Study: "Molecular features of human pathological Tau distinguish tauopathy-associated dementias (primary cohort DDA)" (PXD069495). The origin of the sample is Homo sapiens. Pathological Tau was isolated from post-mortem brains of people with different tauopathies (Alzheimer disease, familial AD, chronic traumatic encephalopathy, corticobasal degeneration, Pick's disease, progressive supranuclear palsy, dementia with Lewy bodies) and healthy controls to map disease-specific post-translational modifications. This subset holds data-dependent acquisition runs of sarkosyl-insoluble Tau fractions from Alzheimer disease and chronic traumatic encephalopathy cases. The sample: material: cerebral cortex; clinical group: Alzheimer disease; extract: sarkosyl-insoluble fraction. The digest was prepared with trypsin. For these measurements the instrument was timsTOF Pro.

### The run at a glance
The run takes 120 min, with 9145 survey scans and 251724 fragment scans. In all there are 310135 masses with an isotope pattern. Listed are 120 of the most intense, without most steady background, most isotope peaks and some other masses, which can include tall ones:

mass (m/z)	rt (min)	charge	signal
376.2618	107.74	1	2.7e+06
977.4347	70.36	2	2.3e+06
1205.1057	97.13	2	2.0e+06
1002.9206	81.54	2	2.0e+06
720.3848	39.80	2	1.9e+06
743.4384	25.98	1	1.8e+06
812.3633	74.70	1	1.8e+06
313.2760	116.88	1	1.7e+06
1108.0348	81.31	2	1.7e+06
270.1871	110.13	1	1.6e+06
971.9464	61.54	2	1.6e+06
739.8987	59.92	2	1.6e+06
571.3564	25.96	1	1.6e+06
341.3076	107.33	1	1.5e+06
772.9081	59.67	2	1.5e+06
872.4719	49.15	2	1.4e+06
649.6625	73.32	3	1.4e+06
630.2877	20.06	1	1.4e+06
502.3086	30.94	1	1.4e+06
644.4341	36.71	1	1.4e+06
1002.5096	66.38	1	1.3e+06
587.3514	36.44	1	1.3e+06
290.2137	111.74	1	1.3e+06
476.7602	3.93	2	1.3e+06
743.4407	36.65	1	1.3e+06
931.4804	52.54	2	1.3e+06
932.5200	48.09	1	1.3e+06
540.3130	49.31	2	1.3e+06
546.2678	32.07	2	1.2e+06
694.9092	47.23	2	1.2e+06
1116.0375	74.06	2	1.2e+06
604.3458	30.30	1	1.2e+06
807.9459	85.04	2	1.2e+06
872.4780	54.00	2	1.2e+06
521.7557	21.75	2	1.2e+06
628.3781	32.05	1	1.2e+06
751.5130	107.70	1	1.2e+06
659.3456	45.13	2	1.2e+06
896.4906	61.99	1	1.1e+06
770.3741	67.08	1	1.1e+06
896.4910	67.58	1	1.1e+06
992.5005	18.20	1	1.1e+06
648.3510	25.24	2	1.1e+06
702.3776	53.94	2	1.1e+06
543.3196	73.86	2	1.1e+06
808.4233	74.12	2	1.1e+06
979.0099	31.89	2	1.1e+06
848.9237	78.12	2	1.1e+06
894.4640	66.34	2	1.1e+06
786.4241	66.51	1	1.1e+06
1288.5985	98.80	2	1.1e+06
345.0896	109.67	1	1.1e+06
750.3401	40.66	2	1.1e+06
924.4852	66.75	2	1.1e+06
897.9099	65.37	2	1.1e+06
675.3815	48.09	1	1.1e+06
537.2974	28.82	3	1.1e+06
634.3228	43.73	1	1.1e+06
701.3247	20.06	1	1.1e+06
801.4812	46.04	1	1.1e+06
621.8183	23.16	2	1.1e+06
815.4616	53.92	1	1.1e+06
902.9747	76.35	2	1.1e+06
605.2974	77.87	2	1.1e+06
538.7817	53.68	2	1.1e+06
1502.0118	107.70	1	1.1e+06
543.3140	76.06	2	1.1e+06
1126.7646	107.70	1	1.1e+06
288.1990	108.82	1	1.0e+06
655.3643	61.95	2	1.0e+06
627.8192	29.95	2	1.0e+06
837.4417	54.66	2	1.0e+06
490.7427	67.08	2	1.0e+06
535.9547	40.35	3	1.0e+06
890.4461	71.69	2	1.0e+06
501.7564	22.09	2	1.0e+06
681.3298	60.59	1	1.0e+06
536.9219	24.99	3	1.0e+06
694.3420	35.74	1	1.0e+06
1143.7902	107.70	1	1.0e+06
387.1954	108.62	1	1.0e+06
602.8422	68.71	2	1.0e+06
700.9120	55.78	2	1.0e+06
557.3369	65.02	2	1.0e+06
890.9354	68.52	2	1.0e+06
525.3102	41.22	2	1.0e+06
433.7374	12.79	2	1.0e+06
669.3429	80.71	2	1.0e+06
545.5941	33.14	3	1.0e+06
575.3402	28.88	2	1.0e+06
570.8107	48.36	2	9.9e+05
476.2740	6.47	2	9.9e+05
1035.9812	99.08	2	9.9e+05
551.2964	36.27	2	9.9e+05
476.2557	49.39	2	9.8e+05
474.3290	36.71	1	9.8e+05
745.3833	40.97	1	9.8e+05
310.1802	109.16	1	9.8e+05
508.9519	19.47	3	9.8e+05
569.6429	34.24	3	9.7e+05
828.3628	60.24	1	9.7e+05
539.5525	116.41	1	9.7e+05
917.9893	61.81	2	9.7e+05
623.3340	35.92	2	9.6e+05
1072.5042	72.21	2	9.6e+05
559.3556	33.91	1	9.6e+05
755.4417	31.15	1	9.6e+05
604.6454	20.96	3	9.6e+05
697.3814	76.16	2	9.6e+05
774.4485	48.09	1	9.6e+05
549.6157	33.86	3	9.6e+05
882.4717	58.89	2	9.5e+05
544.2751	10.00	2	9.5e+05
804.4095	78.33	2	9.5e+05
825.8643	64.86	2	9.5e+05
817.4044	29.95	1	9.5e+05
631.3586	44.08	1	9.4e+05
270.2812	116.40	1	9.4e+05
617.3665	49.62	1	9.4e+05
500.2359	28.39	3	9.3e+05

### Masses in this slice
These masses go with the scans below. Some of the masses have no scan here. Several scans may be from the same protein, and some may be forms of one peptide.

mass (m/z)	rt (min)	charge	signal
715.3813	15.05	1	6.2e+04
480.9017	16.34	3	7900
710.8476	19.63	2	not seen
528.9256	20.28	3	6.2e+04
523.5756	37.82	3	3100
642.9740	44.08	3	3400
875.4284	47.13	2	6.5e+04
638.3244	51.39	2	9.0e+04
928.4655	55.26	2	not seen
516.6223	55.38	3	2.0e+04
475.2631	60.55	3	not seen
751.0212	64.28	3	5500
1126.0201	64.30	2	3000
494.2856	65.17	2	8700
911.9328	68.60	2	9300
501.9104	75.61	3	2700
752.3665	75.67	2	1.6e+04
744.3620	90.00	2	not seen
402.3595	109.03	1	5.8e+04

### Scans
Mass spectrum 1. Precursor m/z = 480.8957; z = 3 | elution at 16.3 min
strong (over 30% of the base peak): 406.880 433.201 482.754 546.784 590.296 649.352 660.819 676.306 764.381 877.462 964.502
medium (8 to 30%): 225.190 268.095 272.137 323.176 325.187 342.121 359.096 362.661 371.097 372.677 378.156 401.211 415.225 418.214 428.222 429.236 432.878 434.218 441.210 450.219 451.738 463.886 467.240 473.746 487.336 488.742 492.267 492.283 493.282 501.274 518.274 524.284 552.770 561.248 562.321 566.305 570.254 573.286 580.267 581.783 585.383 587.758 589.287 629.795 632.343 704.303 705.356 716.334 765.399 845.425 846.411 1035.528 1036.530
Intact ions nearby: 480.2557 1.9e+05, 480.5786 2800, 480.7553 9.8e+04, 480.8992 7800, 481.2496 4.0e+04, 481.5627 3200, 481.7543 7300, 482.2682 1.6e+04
Likeliest peptide: C(+71.04)SSGASLDSHLHR
Certainty: firm, 99%
Other candidates: nothing close
Peak assignments: y4 (562.321); y5 +S (649.352); y6 +D (764.381); y7 +L (877.462); y8 +S (964.502); y8^2 (482.754); y9 +A (1035.528); y9^2 (518.274); y10^2 +G (546.784); y11^2 +S (590.296); y8-18^2 (473.746); y11-17^2 (581.783); y9 M+1 (1036.530)

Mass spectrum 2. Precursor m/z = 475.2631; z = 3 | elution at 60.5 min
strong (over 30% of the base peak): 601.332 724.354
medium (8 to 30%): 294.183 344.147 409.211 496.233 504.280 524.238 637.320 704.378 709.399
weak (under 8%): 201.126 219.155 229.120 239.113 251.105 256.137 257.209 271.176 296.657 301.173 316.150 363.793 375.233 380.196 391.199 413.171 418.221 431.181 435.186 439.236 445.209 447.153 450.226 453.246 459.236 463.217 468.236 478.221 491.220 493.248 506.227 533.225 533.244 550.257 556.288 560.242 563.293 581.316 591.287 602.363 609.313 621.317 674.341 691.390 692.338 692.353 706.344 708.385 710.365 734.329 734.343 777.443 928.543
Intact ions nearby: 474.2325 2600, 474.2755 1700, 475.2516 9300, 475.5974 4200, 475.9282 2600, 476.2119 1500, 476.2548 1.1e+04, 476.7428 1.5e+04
Likeliest peptide: AWTHITIPESLR
Certainty: firm, 99%
Other candidates: nothing close
Peak assignments: y3 +SLR (375.233); y4 +E (504.280); y5 +P (601.332); y5^2 (301.173); y8 +ITI (928.543); b4 (496.233); b5 +I (609.313); b6 +T (710.365); y2-17 (271.176); b4-18 (478.221); b6-18 (692.353); a4 (468.236); int(THIT) (453.246)

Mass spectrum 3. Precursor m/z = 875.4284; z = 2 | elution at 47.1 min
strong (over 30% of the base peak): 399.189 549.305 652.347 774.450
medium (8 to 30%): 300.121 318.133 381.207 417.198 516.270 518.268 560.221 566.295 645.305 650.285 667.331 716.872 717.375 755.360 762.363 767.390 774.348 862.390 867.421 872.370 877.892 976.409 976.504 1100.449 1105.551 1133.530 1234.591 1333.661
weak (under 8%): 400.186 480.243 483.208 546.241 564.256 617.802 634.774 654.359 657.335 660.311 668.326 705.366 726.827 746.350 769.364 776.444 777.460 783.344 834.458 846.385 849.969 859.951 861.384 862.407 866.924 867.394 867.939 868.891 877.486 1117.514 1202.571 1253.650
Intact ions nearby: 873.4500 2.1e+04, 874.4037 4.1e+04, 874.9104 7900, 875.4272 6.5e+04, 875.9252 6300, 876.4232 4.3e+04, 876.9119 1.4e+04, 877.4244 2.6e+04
Likeliest peptide: SETVVEESDPKPAFSK
Certainty: firm, 99%
Other candidates: nothing close
Peak assignments: y3 +FSK (381.207); y5 +PA (549.305); y7 +PK (774.450); y9 +SD (976.504); y10 +E (1105.551); y11 +E (1234.591); y11^2 (617.802); y12 +V (1333.661); y12^2 (667.331); y13^2 +V (716.872); y14^2 +T (767.390); b3 +SET (318.133); b4 +V (417.198); b5 +V (516.270); b6 +E (645.305); b7 +E (774.348); b8 +S (861.384); b9 +D (976.409); y9-17^2 (480.243); b3-18 (300.121); b4-18 (399.189); parent-17^2 (866.924); y13^2 M+1 (717.375); parent-17^2 M+1 (867.421)

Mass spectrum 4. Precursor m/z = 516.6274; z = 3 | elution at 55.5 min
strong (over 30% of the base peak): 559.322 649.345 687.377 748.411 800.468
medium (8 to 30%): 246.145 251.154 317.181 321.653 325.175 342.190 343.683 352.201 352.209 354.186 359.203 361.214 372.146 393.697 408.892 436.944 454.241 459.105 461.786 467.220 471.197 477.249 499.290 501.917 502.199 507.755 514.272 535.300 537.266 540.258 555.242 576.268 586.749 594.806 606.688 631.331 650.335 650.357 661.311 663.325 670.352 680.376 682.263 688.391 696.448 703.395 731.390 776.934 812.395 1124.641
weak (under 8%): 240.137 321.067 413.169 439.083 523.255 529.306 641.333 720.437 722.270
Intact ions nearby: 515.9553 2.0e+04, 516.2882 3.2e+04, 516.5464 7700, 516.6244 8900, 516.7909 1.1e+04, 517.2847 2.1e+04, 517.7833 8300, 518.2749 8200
Likeliest peptide: LHLGNNVLQSLPSR
Certainty: firm, 99%
Other candidates: nothing close
Peak assignments: y3 +PSR (359.203); y5 +SL (559.322); y6 +Q (687.377); y7 +L (800.468); b2 +LH (251.154); b5 +LGN (535.300); b6 +N (649.345); b6^2 (325.175); b7 +V (748.411); y6-17 (670.352); b6-18 (631.331); b7-17 (731.390)

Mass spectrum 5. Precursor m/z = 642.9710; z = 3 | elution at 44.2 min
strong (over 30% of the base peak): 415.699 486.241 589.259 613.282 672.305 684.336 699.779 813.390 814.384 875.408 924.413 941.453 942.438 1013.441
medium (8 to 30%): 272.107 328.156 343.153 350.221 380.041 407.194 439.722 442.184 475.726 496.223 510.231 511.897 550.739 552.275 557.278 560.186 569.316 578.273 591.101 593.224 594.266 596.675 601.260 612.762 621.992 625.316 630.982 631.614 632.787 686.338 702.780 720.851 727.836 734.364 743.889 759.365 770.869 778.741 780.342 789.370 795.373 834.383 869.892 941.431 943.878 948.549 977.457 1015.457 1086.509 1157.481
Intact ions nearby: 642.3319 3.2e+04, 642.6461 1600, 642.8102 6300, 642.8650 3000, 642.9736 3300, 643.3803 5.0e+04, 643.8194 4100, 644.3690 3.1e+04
Likeliest peptide: APC(+71.04)ITDWQQEDGTVHR
Certainty: good, 90%
Other candidates: nothing close
Peak assignments: y5 (569.316); y6 +D (684.336); y7 +E (813.390); y7^2 (407.194); y8 +Q (941.453); b5 (557.278); b6 +D (672.305); y7-18 (795.373); y8-17 (924.413); int(PC(+71.04)IT) (486.241)

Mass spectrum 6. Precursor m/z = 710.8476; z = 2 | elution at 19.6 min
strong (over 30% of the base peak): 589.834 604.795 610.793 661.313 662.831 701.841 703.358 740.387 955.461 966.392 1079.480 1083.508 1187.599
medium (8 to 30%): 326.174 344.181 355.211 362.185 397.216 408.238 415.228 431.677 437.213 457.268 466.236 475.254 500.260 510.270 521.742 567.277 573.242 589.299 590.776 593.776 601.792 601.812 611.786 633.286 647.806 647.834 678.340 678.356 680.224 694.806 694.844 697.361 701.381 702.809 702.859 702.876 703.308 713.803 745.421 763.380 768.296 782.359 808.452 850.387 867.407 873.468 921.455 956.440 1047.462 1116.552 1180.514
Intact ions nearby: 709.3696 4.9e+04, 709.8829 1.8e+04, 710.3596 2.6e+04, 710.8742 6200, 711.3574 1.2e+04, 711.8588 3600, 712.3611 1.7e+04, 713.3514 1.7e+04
Likeliest peptide: VTHQAESNLYMK
Certainty: good, 90%
Other candidates: nothing close
Peak assignments: y8 (955.461); y9 +Q (1083.508); y10^2 +H (610.793); y11^2 +T (661.313); b4 (466.236); b8 (867.407); y10-18^2 (601.792); parent-18^2 (701.841)
Likely interfering peptide: LETLSNQNSDC(+71.04)K [z=2] - b3 (344.181); b4 (457.268); y8 (966.392); y9 (1079.480)

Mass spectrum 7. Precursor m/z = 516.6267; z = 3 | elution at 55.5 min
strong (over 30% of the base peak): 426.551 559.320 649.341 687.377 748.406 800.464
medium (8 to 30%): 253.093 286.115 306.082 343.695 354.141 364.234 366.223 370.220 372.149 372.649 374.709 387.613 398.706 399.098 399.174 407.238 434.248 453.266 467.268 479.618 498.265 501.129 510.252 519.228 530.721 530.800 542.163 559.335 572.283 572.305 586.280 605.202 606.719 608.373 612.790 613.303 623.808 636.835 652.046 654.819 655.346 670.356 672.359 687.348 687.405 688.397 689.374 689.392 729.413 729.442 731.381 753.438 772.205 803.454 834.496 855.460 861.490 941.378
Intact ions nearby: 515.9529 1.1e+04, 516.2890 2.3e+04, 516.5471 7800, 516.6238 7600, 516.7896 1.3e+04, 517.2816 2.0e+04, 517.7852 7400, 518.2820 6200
The same precursor as scan 4 and at about the same time. Recurring here: scan 4's b6, b7, y5, y6 and y7.
Likeliest peptide: LHLGNNVLQSLPSR
Certainty: good, 90%
Other candidates: nothing close
Peak assignments: y5 (559.320); y6 +Q (687.377); y7 +L (800.464); b3 +LHL (364.234); b6 +GNN (649.341); b7 +V (748.406); b7^2 (374.709); b8 +L (861.490); y6-17 (670.356); b7-17 (731.381); int(GNN) (286.115)

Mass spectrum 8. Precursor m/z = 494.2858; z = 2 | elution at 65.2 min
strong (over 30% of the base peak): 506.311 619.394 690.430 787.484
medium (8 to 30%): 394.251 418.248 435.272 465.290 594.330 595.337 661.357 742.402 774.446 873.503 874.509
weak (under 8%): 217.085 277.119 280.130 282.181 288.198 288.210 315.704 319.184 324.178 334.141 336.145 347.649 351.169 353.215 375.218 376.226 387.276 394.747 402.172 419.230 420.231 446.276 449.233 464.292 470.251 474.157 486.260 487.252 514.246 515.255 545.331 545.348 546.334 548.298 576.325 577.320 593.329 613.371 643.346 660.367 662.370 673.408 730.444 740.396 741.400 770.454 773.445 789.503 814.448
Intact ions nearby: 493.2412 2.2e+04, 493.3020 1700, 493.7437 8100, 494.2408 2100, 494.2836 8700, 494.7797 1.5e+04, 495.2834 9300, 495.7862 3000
Likeliest peptide: EAPALAFLR
Certainty: firm, 99%
Other candidates: nothing close
Peak assignments: y3 +FLR (435.272); y4 +A (506.311); y5 +L (619.394); y6 +A (690.430); y7 +P (787.484); y3-17 (418.248); y6-17 (673.408); y7-17 (770.454); b3-18 (280.130); b4-18 (351.169); int(PAL) (282.181); int(PALAFL) (613.371)

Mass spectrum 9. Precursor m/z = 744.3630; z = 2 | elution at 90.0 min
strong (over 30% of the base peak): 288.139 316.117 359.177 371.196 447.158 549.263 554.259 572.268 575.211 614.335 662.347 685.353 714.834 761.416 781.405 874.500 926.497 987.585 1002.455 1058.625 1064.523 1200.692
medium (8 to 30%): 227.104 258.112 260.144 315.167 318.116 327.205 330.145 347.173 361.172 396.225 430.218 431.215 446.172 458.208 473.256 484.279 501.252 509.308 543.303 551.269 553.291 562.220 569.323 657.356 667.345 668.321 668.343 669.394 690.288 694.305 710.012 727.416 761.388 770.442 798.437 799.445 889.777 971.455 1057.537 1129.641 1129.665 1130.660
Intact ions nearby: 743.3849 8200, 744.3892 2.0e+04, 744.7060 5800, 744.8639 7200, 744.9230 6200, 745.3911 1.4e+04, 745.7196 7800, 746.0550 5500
Likeliest peptide: DAAINSLLQMGEEP
Certainty: firm, 99%
Other candidates: nothing close
Peak assignments: y5 (562.220); b3 +DAA (258.112); b4 +I (371.196); b6 +NS (572.268); b7 +L (685.353); b8 +L (798.437); b9 +Q (926.497); b10 +M (1057.537); y2-18 (227.104); b6-18 (554.259); b7-18 (667.345); b7-17 (668.321); b8-17 (781.405); a7 (657.356); a8 (770.442); int(INS) (315.167); int(GEE) (316.117); int(MGE) (318.116); int(QMGE) (446.172); int(MGEE) (447.158)
Likely interfering peptide: C(+71.04)LAAALIVLTESGR [z=2] - b2 (288.139); b3 (359.177); b5 (501.252); y5 (549.263); b6 (614.335); y6 (662.347); b7 (727.416); y7 (761.416); y8 (874.500); y9 (987.585); y10 (1058.625); y11 (1129.665); y12 (1200.692)

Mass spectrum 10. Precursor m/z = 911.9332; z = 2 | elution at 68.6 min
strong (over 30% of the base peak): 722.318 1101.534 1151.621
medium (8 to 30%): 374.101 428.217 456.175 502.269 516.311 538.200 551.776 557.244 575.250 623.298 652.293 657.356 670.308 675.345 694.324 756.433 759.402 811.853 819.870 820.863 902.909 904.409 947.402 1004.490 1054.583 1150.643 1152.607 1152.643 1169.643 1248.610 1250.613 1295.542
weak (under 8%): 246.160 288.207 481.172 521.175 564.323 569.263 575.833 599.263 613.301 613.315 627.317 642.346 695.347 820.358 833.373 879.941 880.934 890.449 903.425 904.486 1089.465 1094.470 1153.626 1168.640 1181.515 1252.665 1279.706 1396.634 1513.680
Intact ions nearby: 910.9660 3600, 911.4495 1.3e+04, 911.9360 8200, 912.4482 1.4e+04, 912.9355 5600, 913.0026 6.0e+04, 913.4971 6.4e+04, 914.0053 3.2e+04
Likeliest peptide: AIQDM(+15.99)FPNMDQEVIR
Certainty: firm, 99%
Other candidates: nothing close
Peak assignments: y2 +IR (288.207); y4 +EV (516.311); y6 +DQ (759.402); y7 +M (890.449); y8 +N (1004.490); y9 +P (1101.534); y10 +F (1248.610); y13^2 +QDM(+15.99) (819.870); b4 (428.217); b5 +M(+15.99) (575.250); b6 +F (722.318); b5-18 (557.244); a6 (694.324); parent-17^2 (903.425); int(QDM(+15.99)F) (538.200)

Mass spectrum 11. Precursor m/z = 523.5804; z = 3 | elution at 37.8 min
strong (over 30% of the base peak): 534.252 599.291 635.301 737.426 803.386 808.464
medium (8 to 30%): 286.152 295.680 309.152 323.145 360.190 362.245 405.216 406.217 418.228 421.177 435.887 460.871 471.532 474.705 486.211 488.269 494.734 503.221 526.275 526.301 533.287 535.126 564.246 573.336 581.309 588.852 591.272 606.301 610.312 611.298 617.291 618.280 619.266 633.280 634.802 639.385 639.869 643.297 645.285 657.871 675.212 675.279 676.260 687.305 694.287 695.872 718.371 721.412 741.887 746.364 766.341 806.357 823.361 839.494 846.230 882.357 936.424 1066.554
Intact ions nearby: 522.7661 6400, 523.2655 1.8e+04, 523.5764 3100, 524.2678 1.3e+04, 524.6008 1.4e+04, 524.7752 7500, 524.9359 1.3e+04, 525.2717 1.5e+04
Likeliest peptide: LGHYQFGMTETER
Certainty: firm, 99%
Other candidates: nothing close
Peak assignments: y4 (534.252); y5 +T (635.301); y6 +M (766.341); y7 +G (823.361); b5 (599.291); b6 +F (746.364); b7 +G (803.386); b11^2 (633.280); y2-18 (286.152); y5-18 (617.291); y5-17 (618.280); y5-18^2 (309.152); a6 (718.371); int(GHYQ) (486.211)

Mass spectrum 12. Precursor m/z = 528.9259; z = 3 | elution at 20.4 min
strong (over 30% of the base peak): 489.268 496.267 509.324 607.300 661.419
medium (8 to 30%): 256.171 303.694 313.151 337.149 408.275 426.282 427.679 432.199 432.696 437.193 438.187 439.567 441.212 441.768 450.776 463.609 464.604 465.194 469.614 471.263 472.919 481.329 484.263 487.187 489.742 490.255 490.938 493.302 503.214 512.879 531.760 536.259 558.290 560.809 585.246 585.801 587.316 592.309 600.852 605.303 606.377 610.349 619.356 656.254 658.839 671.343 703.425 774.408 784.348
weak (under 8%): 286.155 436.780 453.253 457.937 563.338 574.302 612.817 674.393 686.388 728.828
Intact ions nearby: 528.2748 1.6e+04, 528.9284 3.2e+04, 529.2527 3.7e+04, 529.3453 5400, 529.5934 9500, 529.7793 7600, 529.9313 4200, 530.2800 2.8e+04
Likeliest peptide: no peptide assigned

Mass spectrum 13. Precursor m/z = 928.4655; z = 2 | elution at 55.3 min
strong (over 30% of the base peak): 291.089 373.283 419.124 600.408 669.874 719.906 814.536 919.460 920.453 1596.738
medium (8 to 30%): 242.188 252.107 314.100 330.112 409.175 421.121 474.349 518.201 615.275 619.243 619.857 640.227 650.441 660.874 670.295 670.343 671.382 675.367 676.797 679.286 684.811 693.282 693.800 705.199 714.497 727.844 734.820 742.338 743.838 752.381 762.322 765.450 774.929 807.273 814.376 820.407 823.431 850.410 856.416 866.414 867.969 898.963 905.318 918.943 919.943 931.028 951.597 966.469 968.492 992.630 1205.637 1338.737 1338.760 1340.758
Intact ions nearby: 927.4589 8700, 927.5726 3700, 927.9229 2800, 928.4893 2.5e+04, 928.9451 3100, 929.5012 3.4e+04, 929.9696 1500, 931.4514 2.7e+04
Likeliest peptide: DC(+71.04)EVTNDGHTIQVILK
Certainty: firm, 99%
Other candidates: nothing close
Peak assignments: y3 +ILK (373.283); y5 +QV (600.408); y7 +TI (814.536); y8 +H (951.597); y12 (1338.737); y12^2 (669.874); b3 +DC(+71.04)E (419.124); b4 +V (518.201); b5 +T (619.243); b8 +NDG (905.318); b13^2 (742.338); b14 +I (1596.738); y2-18 (242.188); y12-18^2 (660.874); y14-18^2 (774.929); parent-18^2 (919.460); parent-17^2 (919.943)

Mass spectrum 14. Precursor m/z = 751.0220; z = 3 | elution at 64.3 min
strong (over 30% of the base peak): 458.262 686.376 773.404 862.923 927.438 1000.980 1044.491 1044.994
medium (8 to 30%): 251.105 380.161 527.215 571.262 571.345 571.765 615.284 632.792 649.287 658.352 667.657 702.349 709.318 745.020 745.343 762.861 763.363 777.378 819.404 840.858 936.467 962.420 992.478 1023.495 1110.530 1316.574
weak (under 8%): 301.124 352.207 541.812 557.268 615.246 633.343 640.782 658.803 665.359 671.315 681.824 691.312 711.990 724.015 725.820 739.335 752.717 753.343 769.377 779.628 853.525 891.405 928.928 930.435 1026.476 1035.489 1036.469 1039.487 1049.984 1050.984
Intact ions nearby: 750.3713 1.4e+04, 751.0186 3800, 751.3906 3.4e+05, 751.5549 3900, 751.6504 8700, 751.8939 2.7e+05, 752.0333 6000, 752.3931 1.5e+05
Likeliest peptide: YSFESIREESSYSDIPDVK
Certainty: firm, 99%
Other candidates: nothing close
Peak assignments: y4 (458.262); y5 +I (571.345); y6 +D (686.376); y7 +S (773.404); y8 +Y (936.467); y9 +S (1023.495); y10 +S (1110.530); y13^2 +REE (762.861); y14^2 +I (819.404); y15^2 +S (862.923); y16^2 +E (927.438); y17^2 +F (1000.980); y17^3 (667.657); y18^2 +S (1044.491); b2 +YS (251.105); b4 +FE (527.215); b9^2 (571.262); b14^2 (840.858); y18-18^2 (1035.489); b3-18 (380.161); b6-18 (709.318); b11-18^2 (649.287); parent-18^3 (745.020); parent-17^3 (745.343); b9^2 M+1 (571.765); y13^2 M+1 (763.363); y18^2 M+1 (1044.994)

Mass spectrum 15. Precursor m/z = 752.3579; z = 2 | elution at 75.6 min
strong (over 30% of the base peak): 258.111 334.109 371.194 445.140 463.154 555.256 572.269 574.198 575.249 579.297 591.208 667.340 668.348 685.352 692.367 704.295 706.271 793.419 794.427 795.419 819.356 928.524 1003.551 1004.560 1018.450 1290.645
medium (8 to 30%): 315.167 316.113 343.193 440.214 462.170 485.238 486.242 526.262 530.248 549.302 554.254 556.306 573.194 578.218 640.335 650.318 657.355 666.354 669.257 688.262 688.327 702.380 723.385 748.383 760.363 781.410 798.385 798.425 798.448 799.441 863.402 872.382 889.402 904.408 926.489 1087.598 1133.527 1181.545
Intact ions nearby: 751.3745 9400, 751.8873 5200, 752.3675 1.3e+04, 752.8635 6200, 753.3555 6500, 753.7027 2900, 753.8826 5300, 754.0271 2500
Relative to scan 9, this peptide measures about 15.99 Da heavier. The peaks in common include that scan's b3, b4, b6, b7, b8 and b9. Moved by the same mass: scan 9's y5 to 578.218.
Likeliest peptide: DAAINSLLQM(+15.99)GEEP
Certainty: firm, 99%
Other candidates: nothing close
Peak assignments: y5 (578.218); y6 +Q (706.271); y7 +L (819.356); y10 +NSL (1133.527); b3 +DAA (258.111); b4 +I (371.194); b5 +N (485.238); b6 +S (572.269); b7 +L (685.352); b8 +L (798.425); b9 +Q (926.489); y6-18 (688.262); b6-18 (554.254); b7-18 (667.340); b8-17 (781.410); a7 (657.355); int(INS) (315.167); int(GEE) (316.113); int(M(+15.99)GE) (334.109); int(QM(+15.99)GE) (462.170); int(M(+15.99)GEE) (463.154)

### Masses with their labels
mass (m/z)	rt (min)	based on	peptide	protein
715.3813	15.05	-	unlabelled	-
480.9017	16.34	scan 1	C(+71.04)SSGASLDSHLHR	SGSM1
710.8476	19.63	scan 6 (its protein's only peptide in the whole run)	VTHQAESNLYMK	CALCRL (rests on one peptide)
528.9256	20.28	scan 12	unlabelled	-
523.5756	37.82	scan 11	LGHYQFGMTETER	SGSM1
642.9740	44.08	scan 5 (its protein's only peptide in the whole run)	APC(+71.04)ITDWQQEDGTVHR	IL6ST (rests on one peptide)
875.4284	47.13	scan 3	SETVVEESDPKPAFSK	LRRC8A
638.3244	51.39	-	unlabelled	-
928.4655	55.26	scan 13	DC(+71.04)EVTNDGHTIQVILK	CA8
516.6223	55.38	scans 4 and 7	LHLGNNVLQSLPSR	LRRC8A
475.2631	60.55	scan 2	AWTHITIPESLR	TOLLIP
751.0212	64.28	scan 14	YSFESIREESSYSDIPDVK	LRRC8A
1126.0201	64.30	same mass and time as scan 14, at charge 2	YSFESIREESSYSDIPDVK	LRRC8A
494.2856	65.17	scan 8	EAPALAFLR	LRRC8A
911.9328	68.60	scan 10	AIQDM(+15.99)FPNMDQEVIR	TOLLIP
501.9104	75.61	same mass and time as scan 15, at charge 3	DAAINSLLQM(+15.99)GEEP	TOLLIP
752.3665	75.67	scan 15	DAAINSLLQM(+15.99)GEEP	TOLLIP
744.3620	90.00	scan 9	DAAINSLLQMGEEP	TOLLIP
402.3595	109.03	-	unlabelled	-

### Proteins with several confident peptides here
- Scans 1 and 11: 2 peptides of Small G protein signaling modulator 1 (SGSM1, Q2NKQ1). These scans cover residues 631-643 and 683-695 of its 1148 residues.
- Scans 2, 9, 10 and 15: 3 peptides of Toll-interacting protein (TOLLIP, Q9H0E2). These scans cover residues 132-143, 236-250 and 261-274 of its 274 residues.
- Scans 3, 4, 7, 8 and 14: 4 peptides of Volume-regulated anion channel subunit LRRC8A (LRRC8A, Q8IWT6). These scans cover residues 174-189, 351-369, 484-492 and 736-749 of its 810 residues.